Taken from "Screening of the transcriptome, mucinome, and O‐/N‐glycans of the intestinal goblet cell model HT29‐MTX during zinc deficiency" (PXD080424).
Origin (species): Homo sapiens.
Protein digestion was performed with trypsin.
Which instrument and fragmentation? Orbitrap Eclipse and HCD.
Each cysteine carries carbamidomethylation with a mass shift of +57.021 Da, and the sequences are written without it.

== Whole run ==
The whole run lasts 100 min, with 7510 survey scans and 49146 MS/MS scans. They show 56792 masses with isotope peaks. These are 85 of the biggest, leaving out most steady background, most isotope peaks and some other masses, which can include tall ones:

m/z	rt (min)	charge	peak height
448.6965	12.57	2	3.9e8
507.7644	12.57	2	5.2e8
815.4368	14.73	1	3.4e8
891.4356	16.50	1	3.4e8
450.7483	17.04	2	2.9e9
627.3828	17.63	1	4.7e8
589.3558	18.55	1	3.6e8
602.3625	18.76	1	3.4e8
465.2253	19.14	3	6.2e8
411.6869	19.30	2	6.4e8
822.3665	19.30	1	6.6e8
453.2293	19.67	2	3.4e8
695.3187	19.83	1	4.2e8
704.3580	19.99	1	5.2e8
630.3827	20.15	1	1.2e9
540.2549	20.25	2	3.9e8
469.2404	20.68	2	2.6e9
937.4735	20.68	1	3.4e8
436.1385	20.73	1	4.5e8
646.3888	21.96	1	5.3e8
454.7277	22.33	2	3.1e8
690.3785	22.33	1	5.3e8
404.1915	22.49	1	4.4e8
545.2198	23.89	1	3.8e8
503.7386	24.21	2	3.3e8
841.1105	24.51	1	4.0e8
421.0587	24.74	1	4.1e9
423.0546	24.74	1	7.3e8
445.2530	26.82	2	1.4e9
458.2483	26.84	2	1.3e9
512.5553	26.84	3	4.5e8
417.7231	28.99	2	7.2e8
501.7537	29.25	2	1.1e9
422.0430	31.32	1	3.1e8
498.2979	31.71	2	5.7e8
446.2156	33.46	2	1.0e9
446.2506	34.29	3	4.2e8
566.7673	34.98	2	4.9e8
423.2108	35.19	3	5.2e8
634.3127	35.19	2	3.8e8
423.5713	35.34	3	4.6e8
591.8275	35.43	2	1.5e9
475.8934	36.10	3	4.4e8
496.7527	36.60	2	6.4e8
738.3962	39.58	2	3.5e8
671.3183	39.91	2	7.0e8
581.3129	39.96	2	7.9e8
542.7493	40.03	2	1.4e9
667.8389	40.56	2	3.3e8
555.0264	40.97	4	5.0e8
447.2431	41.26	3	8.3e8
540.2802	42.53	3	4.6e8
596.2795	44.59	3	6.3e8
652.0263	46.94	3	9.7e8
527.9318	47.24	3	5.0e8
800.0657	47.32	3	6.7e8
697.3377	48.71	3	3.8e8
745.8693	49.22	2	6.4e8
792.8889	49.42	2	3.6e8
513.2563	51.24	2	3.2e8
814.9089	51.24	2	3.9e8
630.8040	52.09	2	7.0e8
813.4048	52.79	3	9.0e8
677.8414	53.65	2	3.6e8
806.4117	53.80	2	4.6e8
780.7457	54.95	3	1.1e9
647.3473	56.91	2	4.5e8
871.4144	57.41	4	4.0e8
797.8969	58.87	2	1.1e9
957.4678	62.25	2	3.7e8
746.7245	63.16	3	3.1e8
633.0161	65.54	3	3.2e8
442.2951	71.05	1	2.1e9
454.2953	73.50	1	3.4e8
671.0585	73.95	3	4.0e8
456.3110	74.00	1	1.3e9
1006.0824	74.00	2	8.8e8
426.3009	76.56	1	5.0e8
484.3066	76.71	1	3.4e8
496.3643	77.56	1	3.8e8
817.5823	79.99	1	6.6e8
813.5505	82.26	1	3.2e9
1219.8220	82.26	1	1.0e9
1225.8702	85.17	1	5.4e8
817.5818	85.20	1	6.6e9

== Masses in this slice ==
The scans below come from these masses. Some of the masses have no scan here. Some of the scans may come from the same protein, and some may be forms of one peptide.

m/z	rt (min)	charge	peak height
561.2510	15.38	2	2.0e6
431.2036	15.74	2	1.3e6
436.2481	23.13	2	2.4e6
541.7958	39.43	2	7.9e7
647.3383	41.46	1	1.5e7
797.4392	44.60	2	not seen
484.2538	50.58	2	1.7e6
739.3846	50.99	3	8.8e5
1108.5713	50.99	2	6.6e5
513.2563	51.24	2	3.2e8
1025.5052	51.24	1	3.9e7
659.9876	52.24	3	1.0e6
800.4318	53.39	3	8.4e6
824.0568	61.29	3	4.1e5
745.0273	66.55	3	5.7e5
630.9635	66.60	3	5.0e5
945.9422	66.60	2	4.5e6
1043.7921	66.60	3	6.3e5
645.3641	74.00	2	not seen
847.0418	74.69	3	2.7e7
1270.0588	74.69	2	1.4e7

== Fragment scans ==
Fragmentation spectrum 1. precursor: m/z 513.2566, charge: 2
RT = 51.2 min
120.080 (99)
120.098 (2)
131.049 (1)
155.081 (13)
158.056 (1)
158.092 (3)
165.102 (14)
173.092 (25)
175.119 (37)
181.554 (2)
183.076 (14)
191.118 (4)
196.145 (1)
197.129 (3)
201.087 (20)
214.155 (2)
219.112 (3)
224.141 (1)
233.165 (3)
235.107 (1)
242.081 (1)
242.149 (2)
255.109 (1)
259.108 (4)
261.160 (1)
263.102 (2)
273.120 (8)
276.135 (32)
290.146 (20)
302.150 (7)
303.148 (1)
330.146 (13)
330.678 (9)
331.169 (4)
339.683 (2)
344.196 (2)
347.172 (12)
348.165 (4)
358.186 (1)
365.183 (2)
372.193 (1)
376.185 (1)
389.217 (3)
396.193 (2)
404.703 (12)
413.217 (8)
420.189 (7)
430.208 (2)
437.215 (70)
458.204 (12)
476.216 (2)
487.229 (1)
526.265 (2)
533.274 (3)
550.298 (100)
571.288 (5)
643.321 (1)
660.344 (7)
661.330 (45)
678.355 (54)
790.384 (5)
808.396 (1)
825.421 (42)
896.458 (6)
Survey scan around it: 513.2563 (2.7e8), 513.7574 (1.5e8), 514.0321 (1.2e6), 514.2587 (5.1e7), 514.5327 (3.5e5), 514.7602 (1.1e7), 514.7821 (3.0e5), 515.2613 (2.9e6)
Suggested sequence: EAFQLFDR
Probability correct: 99%
Also possible: none close
Assignments: Imm-F (120.080); y1-NH3 (158.092); a2 (173.092); y1 (175.119); b2-H2O (183.076); internal AF-CO (191.118); b2 (201.087); internal QL-CO (214.155); internal AF (219.112); internal LF-CO (233.165); internal FD-CO (235.107); internal QL (242.149); internal LF (261.160); internal FD (263.102); y2-NH3 (273.120); internal FQ (276.135); y2 (290.146); b3-H2O (330.146); y5-H2O 2+ (330.678); y5-NH3 2+ (331.169); y5 2+ (339.683); internal AFQ (347.172); internal LFD (376.185); internal FQL (389.217); y6-NH3 2+ (404.703); y6 2+ (413.217); y3-NH3 (420.189); y3 (437.215); b4-H2O (458.204); b4 (476.216); y4-NH3 (533.274); y4 (550.298); b5-H2O (571.288); y5-H2O (660.344); y5-NH3 (661.330); y5 (678.355); y6-NH3 (808.396); y6 (825.421); y7 (896.458)

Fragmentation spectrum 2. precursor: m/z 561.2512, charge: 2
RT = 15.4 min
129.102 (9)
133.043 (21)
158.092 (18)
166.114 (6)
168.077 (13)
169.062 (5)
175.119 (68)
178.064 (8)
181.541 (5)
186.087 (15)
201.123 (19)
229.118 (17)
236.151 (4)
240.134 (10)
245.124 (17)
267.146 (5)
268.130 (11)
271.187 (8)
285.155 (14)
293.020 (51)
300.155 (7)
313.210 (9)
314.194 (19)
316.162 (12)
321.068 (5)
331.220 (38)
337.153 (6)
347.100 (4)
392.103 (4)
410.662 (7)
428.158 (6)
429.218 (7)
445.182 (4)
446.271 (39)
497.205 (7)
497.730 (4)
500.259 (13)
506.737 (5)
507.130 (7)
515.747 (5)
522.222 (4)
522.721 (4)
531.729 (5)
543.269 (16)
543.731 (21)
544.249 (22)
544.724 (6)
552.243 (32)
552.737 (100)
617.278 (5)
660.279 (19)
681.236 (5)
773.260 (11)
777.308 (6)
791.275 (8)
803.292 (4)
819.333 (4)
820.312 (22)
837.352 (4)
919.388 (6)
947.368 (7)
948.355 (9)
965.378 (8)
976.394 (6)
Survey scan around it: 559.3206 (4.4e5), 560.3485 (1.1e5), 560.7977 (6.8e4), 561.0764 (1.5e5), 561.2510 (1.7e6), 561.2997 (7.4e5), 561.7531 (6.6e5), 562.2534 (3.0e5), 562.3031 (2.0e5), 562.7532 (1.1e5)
Suggested sequence: QGVCCADRR
Probability correct: 99%
Also possible: none close
Assignments: Imm-C(cam) (133.043); a2 (158.092); b2-H2O (168.077); b2-NH3 (169.062); y1 (175.119); b2 (186.087); b3-H2O (267.146); b3-NH3 (268.130); b3 (285.155); y2-H2O (313.210); y2-NH3 (314.194); internal CC (321.068); y2 (331.220); internal CAD (347.100); internal CCA (392.103); y6-NH3 2+ (410.662); b4-NH3 (428.158); y3-NH3 (429.218); b4 (445.182); y4-NH3 (500.259); internal CCAD (507.130); parent-H2O 2+ (552.243); parent-NH3 2+ (552.737); y5-NH3 (660.279); b7-H2O (773.260); b7 (791.275); y6-H2O (819.333); y6-NH3 (820.312); y6 (837.352); y7-NH3 (919.388); b8 (947.368); y8-NH3 (976.394)

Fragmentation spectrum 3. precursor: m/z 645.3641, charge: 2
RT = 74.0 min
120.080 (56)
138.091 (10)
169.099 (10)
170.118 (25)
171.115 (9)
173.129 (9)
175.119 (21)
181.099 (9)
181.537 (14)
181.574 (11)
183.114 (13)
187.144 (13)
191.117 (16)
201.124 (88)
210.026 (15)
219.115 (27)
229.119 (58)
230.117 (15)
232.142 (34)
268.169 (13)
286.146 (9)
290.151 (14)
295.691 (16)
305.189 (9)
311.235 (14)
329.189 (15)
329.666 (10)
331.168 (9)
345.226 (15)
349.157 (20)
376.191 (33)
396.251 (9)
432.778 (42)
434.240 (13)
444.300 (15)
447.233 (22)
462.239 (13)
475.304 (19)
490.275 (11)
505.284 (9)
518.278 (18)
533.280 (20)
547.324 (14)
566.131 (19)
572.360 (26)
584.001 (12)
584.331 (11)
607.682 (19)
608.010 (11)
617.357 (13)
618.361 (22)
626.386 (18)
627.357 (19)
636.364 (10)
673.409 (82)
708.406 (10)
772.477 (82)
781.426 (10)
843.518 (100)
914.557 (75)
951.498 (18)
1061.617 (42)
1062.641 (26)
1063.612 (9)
Suggested sequence: DIFAAVTQVLGR
Probability correct: 99%
Also possible: none close
Assignments: Imm-F (120.080); internal AV (171.115); y1 (175.119); a2 (201.124); internal FA (219.115); b2 (229.119); internal TQ (230.117); y2 (232.142); internal FAA (290.151); y3 (345.226); b3 (376.191); y4 (444.300); b4 (447.233); a5 (490.275); b5 (518.278); y5 (572.360); parent-H2O 2+ (636.364); y6 (673.409); y7 (772.477); y8 (843.518); y9 (914.557); y10 (1061.617)

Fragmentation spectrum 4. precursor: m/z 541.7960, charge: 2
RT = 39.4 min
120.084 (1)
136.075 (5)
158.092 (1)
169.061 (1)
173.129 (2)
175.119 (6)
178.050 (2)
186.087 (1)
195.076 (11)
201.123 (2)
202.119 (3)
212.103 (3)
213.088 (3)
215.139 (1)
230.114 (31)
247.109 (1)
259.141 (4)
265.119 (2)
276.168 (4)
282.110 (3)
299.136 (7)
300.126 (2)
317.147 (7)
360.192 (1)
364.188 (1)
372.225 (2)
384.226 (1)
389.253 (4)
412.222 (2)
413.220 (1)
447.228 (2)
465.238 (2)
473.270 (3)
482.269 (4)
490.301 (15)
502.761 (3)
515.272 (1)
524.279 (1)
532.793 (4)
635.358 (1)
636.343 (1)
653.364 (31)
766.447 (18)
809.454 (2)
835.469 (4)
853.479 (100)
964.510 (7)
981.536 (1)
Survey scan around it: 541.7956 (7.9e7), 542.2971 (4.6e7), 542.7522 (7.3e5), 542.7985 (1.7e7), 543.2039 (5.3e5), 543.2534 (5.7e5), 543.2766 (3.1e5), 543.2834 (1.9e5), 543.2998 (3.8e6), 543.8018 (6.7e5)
Suggested sequence: TGASRVHAAGR
Probability correct: 75%
Also possible: TGASVRHAAGR [5%]
Assignments for the first candidate: y1-NH3 (158.092); y1 (175.119); a3 (202.119); b3-H2O (212.103); b3 (230.114); b4-H2O (299.136); b4 (317.147); y10-H2O 2+ (482.269); parent-H2O 2+ (532.793); y7 (766.447); y8-H2O (835.469); y8 (853.479); y10-NH3 (964.510); y10 (981.536)

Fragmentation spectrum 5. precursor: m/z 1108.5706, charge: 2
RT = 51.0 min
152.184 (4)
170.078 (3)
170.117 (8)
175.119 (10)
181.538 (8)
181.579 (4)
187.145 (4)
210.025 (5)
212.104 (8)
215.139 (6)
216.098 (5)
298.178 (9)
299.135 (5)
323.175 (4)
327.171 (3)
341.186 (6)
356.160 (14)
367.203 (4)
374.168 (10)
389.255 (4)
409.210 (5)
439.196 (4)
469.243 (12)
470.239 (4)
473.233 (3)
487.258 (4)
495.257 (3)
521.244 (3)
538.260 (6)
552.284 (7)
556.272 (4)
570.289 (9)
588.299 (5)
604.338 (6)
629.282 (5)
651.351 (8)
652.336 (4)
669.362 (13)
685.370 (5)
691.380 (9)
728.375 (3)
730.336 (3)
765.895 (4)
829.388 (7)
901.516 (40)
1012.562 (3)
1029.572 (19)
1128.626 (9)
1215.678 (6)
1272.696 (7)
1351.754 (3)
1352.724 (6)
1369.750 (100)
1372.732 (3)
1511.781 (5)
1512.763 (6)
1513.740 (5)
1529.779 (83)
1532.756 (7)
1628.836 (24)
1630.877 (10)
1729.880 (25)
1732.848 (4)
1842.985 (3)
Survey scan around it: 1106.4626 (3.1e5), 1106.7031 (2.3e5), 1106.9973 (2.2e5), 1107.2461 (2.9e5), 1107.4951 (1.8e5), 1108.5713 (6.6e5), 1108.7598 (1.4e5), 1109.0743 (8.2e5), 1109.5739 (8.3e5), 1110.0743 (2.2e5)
Suggested sequence: GSQTLTVCPGSVQPLSSQTLR
Probability correct: 99%
Also possible: none close
Assignments: y1 (175.119); internal TL-CO (187.145); internal TL (215.139); internal SQ (216.098); internal PLS (298.178); internal PGSV (341.186); b4-H2O (356.160); b4 (374.168); y3 (389.255); b5-H2O (469.243); b5 (487.258); b6-H2O (570.289); b6 (588.299); y5 (604.338); b7-H2O (669.362); y13 2+ (685.370); y6 (691.380); b8-H2O (829.388); y8 (901.516); y9-NH3 (1012.562); y9 (1029.572); y10 (1128.626); y11 (1215.678); y12 (1272.696); y13-H2O (1351.754); y13-NH3 (1352.724); y13 (1369.750); y14-H2O (1511.781); y14-NH3 (1512.763); y14 (1529.779); y15 (1628.836); y16 (1729.880); y17 (1842.985)

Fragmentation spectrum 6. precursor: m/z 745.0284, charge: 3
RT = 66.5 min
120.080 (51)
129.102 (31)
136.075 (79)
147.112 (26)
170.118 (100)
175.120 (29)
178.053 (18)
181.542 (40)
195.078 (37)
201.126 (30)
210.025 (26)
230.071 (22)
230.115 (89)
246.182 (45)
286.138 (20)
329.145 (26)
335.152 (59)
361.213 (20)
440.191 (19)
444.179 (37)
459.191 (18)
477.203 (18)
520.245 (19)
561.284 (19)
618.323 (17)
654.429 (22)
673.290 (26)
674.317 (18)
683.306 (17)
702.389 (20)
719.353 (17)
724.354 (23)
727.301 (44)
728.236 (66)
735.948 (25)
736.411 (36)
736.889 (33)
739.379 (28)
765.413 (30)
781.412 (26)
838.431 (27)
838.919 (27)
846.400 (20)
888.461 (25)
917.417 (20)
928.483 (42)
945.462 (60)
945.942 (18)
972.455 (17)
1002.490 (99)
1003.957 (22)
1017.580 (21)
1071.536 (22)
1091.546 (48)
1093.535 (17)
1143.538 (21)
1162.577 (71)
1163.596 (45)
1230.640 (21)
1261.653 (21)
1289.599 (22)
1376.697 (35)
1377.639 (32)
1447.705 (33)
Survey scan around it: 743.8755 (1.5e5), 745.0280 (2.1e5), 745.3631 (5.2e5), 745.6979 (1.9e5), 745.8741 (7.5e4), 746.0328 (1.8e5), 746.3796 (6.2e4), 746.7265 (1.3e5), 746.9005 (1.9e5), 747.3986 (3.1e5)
Suggested sequence: TQNDVDIADVAYYFEKDVK
Probability correct: 99%
Also possible: none close
Assignments: Imm-F (120.080); y1-H2O (129.102); Imm-Y (136.075); y1 (147.112); b2 (230.115); y2 (246.182); internal NDV (329.145); y3 (361.213); b4 (459.191); internal FEKD (520.245); b6 (673.290); y12 2+ (724.354); y6 (765.413); y14 2+ (838.431); y7 (928.483); y16 2+ (945.462); y17 2+ (1002.490); y8 (1091.546); y9 (1162.577); y10 (1261.653); y11 (1376.697); y12 (1447.705)

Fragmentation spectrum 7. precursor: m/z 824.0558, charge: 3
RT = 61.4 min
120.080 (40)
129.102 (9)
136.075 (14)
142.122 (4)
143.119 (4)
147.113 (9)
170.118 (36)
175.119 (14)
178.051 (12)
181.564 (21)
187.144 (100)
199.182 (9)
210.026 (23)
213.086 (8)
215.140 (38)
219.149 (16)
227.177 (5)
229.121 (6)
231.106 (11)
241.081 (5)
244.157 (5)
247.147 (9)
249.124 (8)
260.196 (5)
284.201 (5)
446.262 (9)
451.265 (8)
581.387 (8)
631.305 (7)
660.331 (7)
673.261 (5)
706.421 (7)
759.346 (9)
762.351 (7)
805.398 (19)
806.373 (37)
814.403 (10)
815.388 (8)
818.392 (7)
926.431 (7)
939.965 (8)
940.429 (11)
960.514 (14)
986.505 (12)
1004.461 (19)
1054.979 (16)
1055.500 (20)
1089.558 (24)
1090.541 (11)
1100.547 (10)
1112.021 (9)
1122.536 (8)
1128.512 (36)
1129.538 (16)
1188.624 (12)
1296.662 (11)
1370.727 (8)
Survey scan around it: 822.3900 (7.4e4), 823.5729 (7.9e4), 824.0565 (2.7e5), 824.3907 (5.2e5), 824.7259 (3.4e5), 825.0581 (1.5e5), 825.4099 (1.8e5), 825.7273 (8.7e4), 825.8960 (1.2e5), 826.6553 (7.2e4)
Suggested sequence: TIFTEEDTDETVESYEHLALK
Probability correct: 90%
Also possible: none close
Assignments: Imm-F (120.080); y1-H2O (129.102); Imm-Y (136.075); y1 (147.113); a2 (187.144); b2 (215.140); internal FT (249.124); y2 (260.196); y8 (960.514); y17 2+ (1004.461); y18 2+ (1054.979); y9 (1089.558); y19 2+ (1128.512); y10 (1188.624)

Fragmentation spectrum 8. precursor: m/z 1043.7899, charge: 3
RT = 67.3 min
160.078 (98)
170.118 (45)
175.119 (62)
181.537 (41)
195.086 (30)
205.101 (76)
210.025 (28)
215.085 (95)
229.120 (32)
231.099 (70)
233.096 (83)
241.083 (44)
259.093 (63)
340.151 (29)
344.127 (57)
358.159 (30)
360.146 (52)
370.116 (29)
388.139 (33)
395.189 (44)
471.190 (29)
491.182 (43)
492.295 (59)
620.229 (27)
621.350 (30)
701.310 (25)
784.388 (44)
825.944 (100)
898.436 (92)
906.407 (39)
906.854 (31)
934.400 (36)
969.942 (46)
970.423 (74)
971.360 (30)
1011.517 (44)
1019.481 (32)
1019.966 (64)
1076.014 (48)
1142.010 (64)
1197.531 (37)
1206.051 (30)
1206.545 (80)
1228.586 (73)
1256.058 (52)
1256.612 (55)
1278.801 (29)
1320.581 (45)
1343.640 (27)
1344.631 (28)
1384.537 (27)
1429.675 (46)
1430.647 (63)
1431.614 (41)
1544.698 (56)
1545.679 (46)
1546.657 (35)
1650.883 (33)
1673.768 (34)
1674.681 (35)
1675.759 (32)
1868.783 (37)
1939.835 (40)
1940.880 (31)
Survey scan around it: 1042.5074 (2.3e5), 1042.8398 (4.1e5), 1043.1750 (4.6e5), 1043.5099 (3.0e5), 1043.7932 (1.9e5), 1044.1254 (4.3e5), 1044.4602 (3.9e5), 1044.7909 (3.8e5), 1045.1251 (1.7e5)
Suggested sequence: MTEEEVEMLVAGHEDSNGCINYEAFVR
Probability correct: 99%
Also possible: none close
Assignments: y1 (175.119); a2 (205.101); b2-H2O (215.085); b2 (233.096); b3-H2O (344.127); internal EEE (388.139); b4 (491.182); y4 (492.295); b5 (620.229); y5 (621.350); y6 (784.388); y7 (898.436); y16 2+ (934.400); y17 2+ (969.942); y8 (1011.517); y18 2+ (1019.481); y19 2+ (1076.014); y21-NH3 2+ (1197.531); y21 2+ (1206.051); y21 2+ iso1 (1206.545); y10 (1228.586); y12 (1429.675); y13 (1544.698)

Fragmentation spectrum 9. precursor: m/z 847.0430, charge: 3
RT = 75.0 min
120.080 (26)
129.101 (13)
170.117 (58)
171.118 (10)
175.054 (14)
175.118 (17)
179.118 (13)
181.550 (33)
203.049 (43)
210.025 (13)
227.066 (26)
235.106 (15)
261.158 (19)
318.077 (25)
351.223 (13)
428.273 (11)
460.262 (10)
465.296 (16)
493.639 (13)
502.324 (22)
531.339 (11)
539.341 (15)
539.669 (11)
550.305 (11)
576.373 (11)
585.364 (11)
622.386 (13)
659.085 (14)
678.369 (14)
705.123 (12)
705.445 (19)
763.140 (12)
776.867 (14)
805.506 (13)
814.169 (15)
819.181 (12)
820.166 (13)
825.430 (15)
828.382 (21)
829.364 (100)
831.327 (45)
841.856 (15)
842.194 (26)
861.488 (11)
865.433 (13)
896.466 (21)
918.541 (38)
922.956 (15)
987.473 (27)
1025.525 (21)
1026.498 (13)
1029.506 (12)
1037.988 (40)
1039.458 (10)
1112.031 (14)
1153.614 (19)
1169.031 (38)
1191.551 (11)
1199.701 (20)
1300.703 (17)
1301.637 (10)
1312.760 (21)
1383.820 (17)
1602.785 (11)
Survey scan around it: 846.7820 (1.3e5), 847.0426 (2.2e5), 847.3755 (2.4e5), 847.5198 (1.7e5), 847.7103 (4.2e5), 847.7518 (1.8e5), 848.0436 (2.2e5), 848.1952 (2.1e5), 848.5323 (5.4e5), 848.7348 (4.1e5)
Against scan 1, the neutral mass is about 1513.61 Da heavier. Recurring here: that scan's y1, y4, y5, y6 and y7.
Suggested sequence: (ac)-CDFTEDQTAEFKEAFQLFDR
Probability correct: 99%
Also possible: none close
Assignments: Imm-F (120.080); a1 (175.054); y1 (175.118); b1 (203.049); b2 (318.077); y4 (550.305); y5 (678.369); y6 (825.430); y14 2+ (865.433); y7 (896.466); y15 2+ (922.956); y16 2+ (987.473); y8 (1025.525); y17 2+ (1037.988); y9 (1153.614); y19 2+ (1169.031)

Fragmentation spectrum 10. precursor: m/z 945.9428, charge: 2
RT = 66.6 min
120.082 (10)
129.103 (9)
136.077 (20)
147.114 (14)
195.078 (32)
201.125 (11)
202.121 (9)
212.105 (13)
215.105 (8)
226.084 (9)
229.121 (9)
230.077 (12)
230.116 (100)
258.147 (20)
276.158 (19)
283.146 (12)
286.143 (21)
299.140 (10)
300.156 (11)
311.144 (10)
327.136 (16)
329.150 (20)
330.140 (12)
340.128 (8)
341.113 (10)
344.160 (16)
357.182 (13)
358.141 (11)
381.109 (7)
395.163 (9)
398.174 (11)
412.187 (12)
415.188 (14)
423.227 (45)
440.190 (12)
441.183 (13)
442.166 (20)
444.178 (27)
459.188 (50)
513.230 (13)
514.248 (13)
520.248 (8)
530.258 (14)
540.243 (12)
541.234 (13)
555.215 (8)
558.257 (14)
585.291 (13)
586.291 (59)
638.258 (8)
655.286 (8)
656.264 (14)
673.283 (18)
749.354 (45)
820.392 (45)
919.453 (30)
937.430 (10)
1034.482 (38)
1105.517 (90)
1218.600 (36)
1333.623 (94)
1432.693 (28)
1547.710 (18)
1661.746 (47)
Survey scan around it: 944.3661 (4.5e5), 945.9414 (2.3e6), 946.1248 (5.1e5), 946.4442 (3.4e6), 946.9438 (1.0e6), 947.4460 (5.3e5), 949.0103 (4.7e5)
Relative to scan 6, the neutral mass is about 342.19 Da lighter. The peaks in common include that scan's b2, b4, b6 and y1. Shifted by that mass: scan 6's y6 to 423.227 (y3 here), y7 to 586.291 (y4 here), y8 to 749.354 (y5 here), y9 to 820.392 (y6 here), y10 to 919.453 (y7 here).
Suggested sequence: TQNDVDIADVAYYFEK
Probability correct: 99%
Also possible: none close
Assignments: Imm-F (120.082); y1-H2O (129.103); Imm-Y (136.077); y1 (147.114); internal DI-CO (201.125); a2 (202.121); b2-H2O (212.105); internal DV (215.105); internal DI (229.121); internal ND (230.077); b2 (230.116); y2-H2O (258.147); y2 (276.158); internal ADV (286.143); internal DIA (300.156); b3-NH3 (327.136); b3 (344.160); internal ADVA (357.182); internal AYY (398.174); y3 (423.227); b4-H2O (441.183); b4-NH3 (442.166); internal NDVD (444.178); b4 (459.188); a5 (530.258); b5-H2O (540.243); b5-NH3 (541.234); b5 (558.257); y4 (586.291); b6-NH3 (656.264); b6 (673.283); y5 (749.354); y6 (820.392); y7 (919.453); parent-NH3 2+ (937.430); y8 (1034.482); y9 (1105.517); y10 (1218.600); y11 (1333.623); y12 (1432.693); y13 (1547.710); y14 (1661.746)

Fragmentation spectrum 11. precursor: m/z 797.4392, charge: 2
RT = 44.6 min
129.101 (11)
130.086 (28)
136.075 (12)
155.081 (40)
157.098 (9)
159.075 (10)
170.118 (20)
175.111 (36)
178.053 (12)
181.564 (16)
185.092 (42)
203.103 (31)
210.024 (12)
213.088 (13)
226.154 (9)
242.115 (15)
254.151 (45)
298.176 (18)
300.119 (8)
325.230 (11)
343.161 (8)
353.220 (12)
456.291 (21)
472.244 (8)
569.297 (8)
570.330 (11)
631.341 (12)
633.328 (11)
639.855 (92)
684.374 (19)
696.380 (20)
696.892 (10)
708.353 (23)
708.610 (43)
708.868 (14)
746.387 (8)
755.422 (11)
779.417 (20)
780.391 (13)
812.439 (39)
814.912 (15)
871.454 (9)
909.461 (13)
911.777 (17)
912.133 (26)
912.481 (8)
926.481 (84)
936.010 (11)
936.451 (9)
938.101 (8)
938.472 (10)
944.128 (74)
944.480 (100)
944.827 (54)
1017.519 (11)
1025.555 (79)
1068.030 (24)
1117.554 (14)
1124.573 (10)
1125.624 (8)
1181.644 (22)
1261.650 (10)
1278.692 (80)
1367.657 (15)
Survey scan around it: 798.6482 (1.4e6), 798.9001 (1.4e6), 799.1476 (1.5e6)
Suggested sequence: TTLPGVVNGANNPAIR
Probability correct: 99%
Also possible: none close
Assignments: b2-H2O (185.092); b2 (203.103); internal PGV (254.151); b3-H2O (298.176); internal PGVV (353.220); y4 (456.291); y5 (570.330); y13-NH3 2+ (631.341); y13 2+ (639.855); y6 (684.374); y14 2+ (696.380); y7 (755.422); y8 (812.439); y9-NH3 (909.461); y9 (926.481); y10 (1025.555); y12 (1181.644); y13-NH3 (1261.650); y13 (1278.692)

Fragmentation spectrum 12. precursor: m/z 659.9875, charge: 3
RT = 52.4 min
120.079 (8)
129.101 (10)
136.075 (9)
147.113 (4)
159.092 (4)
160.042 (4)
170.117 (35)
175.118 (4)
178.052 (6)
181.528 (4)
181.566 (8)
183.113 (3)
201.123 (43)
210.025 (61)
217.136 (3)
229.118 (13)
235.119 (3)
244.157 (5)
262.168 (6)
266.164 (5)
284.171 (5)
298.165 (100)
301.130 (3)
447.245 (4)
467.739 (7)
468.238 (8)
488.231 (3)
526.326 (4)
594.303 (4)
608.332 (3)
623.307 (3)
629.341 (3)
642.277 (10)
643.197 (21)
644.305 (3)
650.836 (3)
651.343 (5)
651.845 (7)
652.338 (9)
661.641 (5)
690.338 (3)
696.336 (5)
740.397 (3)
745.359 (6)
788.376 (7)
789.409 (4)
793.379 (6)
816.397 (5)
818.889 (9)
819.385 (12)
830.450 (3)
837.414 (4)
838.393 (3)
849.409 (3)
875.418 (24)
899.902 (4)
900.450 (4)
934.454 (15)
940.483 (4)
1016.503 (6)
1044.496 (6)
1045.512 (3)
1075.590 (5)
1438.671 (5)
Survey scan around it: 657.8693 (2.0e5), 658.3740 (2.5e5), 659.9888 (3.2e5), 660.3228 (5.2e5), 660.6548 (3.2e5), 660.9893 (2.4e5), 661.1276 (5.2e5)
Suggested sequence: DIIMRPSCAPGWFYHK
Probability correct: 99%
Also possible: none close
Assignments: Imm-F (120.079); y1-H2O (129.101); Imm-Y (136.075); y1 (147.113); Imm-W (159.092); a2 (201.123); b2 (229.118); y2 (284.171); y7 2+ (467.739); y7 2+ iso1 (468.238); internal PGWF (488.231); y4 (594.303); b5 (629.341); y13 2+ (818.889); y13 2+ iso1 (819.385); y6 (837.414); y14 2+ (875.418); y7 (934.454); a9 (1016.503); b9 (1044.496)

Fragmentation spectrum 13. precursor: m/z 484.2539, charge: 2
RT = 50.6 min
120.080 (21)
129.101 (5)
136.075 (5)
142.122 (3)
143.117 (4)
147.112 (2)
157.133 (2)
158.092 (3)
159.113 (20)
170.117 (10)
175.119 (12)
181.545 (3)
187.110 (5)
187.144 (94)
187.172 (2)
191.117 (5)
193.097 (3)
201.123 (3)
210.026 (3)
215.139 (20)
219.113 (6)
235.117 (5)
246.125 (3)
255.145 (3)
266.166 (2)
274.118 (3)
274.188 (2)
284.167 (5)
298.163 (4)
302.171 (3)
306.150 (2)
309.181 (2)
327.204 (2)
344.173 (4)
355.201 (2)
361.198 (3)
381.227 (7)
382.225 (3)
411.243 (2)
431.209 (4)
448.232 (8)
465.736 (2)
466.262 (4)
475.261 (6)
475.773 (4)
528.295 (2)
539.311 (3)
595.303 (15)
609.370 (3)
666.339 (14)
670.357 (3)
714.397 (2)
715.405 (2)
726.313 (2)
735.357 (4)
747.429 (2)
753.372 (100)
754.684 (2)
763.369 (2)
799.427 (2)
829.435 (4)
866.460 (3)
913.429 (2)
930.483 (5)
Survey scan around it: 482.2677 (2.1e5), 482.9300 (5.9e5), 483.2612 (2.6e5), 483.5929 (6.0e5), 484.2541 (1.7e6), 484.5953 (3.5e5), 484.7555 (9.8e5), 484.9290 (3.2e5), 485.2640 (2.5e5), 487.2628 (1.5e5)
Suggested sequence: TLSAFSWR
Probability correct: 99%
Also possible: none close
Assignments: Imm-F (120.080); y1-NH3 (158.092); y1 (175.119); a2 (187.144); internal AF-CO (191.117); internal LS (201.123); b2 (215.139); internal AF (219.113); internal SW-CO (246.125); internal SW (274.118); b3 (302.171); y2-NH3 (344.173); b4-H2O (355.201); y2 (361.198); y3-NH3 (431.209); y3 (448.232); y4 (595.303); y5 (666.339); y6-H2O (735.357); y6 (753.372); y7 (866.460)

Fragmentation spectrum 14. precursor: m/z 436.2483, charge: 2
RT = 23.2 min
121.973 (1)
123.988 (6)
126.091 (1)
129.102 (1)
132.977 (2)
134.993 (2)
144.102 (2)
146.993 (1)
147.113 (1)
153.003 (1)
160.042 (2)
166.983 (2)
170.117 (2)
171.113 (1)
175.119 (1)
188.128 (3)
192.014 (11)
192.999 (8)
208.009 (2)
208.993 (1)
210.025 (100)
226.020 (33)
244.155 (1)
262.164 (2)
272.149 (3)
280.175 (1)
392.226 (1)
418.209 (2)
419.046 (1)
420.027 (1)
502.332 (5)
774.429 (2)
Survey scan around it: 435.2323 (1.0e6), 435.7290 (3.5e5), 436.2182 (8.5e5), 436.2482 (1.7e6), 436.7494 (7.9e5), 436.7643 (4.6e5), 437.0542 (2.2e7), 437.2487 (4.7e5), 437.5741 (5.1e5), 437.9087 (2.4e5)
Suggested sequence: PTNAEVLK
Probability correct: 55%
Also possible: none close
Assignments: y1-H2O (129.102); y1 (147.113); a2 (171.113); y5 2+ (280.175); y7 (774.429)

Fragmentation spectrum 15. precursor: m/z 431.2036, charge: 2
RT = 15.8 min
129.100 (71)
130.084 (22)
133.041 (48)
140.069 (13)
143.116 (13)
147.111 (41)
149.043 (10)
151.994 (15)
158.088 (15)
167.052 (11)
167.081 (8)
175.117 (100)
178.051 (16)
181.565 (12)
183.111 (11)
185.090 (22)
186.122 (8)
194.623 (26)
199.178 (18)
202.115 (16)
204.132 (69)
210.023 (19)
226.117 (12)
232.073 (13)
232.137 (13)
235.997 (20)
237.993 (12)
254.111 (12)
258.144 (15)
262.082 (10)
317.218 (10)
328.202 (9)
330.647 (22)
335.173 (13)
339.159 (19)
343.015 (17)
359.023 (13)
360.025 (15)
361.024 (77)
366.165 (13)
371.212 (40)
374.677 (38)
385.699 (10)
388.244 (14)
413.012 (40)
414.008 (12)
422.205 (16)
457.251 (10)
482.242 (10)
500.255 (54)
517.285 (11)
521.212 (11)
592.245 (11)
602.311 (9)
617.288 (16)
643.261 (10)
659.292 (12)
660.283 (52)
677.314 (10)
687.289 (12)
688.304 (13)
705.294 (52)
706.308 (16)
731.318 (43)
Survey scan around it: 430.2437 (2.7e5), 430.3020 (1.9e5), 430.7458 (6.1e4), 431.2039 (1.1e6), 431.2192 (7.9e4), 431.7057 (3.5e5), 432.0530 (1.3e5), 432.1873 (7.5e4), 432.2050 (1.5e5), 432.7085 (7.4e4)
Suggested sequence: (ac)-AACEGRR
Probability correct: 99%
Also possible: none close
Assignments: Imm-C(cam) (133.041); b2-H2O (167.081); y1 (175.117); b2 (185.090); y5-NH3 2+ (330.647); y5 2+ (339.159); y6-NH3 2+ (366.165); y3-NH3 (371.212); y6 2+ (374.677); y3 (388.244); parent-H2O 2+ (422.205); y4-NH3 (500.255); y4 (517.285); y5-H2O (659.292); y5-NH3 (660.283); y5 (677.314); b6 (687.289); y6-NH3 (731.318)

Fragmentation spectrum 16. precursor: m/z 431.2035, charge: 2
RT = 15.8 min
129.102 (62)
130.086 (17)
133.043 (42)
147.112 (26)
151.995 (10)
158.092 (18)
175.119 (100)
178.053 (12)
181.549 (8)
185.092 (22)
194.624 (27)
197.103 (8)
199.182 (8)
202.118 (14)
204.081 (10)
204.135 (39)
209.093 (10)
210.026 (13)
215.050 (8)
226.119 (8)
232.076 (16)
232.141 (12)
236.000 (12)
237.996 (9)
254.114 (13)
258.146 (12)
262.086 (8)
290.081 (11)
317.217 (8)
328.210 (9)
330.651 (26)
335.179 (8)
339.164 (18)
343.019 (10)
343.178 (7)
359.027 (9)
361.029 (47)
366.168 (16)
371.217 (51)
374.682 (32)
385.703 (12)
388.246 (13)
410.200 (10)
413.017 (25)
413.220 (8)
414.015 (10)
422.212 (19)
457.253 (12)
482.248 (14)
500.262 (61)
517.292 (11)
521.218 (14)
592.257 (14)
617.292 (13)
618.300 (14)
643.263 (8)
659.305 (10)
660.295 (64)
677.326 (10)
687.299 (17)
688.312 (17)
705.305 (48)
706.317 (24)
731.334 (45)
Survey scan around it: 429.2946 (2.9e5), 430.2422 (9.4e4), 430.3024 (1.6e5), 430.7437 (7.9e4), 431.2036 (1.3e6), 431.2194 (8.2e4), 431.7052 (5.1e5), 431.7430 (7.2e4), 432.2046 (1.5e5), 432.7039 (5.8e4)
Same precursor as scan 15 and at about the same time. Recurring here: scan 15's b2, b6, y1, y3, y4, y5, y5 2+ and y6 2+.
Suggested sequence: (ac)-AACEGRR
Probability correct: 99%
Also possible: none close
Assignments: Imm-C(cam) (133.043); y1-NH3 (158.092); y1 (175.119); b2 (185.092); y5-NH3 2+ (330.651); y5 2+ (339.164); internal EGR (343.178); y6-NH3 2+ (366.168); y3-NH3 (371.217); y6 2+ (374.682); y3 (388.246); y4-NH3 (500.262); y4 (517.292); y5-H2O (659.305); y5-NH3 (660.295); y5 (677.326); b6 (687.299); y6-NH3 (731.334)

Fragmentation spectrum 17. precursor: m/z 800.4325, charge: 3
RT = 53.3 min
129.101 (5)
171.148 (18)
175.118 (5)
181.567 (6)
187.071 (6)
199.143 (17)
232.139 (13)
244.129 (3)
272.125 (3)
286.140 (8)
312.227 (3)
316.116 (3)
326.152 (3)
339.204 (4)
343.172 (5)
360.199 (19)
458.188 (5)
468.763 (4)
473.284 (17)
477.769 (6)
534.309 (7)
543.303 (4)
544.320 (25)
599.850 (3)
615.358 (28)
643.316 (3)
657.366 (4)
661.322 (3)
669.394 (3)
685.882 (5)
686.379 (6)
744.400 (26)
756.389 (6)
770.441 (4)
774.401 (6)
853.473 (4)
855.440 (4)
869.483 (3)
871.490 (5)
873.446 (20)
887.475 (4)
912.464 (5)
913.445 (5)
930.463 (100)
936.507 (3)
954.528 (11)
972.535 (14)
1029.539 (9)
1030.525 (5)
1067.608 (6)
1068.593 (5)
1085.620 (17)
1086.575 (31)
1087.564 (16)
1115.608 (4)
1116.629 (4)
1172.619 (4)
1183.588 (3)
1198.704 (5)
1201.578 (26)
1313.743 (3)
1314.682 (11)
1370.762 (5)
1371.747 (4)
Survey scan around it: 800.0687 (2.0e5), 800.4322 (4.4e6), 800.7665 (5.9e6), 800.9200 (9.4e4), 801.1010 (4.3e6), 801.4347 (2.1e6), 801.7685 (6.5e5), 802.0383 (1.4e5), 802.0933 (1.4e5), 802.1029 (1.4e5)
Suggested sequence: LSNLEVKTSIILEM(ox)KVSAEIK with a calcium ion in place of two protons (+37.947 Da) (unlocalised)
Probability correct: 40%
Also possible: none close
Assignments: y1-H2O (129.101); b9-H2O 2+ (477.769); b10-H2O 2+ (534.309); b11 2+ (599.850); b9-H2O (954.528); b9 (972.535); b10-H2O (1067.608); b10-NH3 (1068.593); b10 (1085.620); b11 (1198.704); y10 (1201.578)

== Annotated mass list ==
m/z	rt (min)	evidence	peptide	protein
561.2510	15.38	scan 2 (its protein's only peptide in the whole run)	QGVCCADRR	GRN (rests on one peptide)
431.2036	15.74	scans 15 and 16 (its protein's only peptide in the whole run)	(ac)-AACEGRR	MAN1B1 (rests on one peptide)
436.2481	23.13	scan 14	PTNAEVLK (uncertain)	MYL6 (or a close relative), if the peptide is right
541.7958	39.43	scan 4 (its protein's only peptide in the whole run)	TGASRVHAAGR (uncertain)	C6orf141, if the peptide is right (rests on one peptide)
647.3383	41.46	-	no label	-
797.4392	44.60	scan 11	TTLPGVVNGANNPAIR	SMPDL3B
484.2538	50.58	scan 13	TLSAFSWR	CSPG4
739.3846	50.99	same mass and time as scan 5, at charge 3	GSQTLTVCPGSVQPLSSQTLR	CSPG4
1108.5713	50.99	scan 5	GSQTLTVCPGSVQPLSSQTLR	CSPG4
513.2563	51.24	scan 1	EAFQLFDR	MYL6
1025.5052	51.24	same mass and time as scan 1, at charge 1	EAFQLFDR	MYL6
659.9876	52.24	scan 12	DIIMRPSCAPGWFYHK	REG4
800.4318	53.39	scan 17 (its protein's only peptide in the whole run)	LSNLEVKTSIILEM(ox)KVSAEIK plus a calcium ion in place of two protons (+37.947 Da), site not determined (only a guess)	SH3BP4, if the peptide is right (rests on one peptide)
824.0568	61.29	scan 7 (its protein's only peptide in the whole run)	TIFTEEDTDETVESYEHLALK	FER1L6 (rests on one peptide)
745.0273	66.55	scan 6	TQNDVDIADVAYYFEKDVK	EPCAM
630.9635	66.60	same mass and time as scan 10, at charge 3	TQNDVDIADVAYYFEK	EPCAM
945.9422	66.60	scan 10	TQNDVDIADVAYYFEK	EPCAM
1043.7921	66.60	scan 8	MTEEEVEMLVAGHEDSNGCINYEAFVR	MYL6
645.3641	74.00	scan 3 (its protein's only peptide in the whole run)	DIFAAVTQVLGR	ENTPD8 (rests on one peptide)
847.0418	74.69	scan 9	(ac)-CDFTEDQTAEFKEAFQLFDR	MYL6
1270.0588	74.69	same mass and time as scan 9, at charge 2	(ac)-CDFTEDQTAEFKEAFQLFDR	MYL6

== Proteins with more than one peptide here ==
- Scans 1, 8 and 9: 3 peptides of Myosin light polypeptide 6 (MYL6, P60660). These scans cover residues 2-21 and 120-146 of its 151 residues. Scan 14 may belong here too.
- Scans 5 and 13: 2 peptides of Chondroitin sulfate proteoglycan 4 (CSPG4, Q6UVK1). These scans cover residues 1416-1423 and 1586-1606 of its 2322 residues.
- Scans 6 and 10: 2 peptides of Epithelial cell adhesion molecule (EPCAM, P16422). These scans cover residues 203-221 of its 314 residues.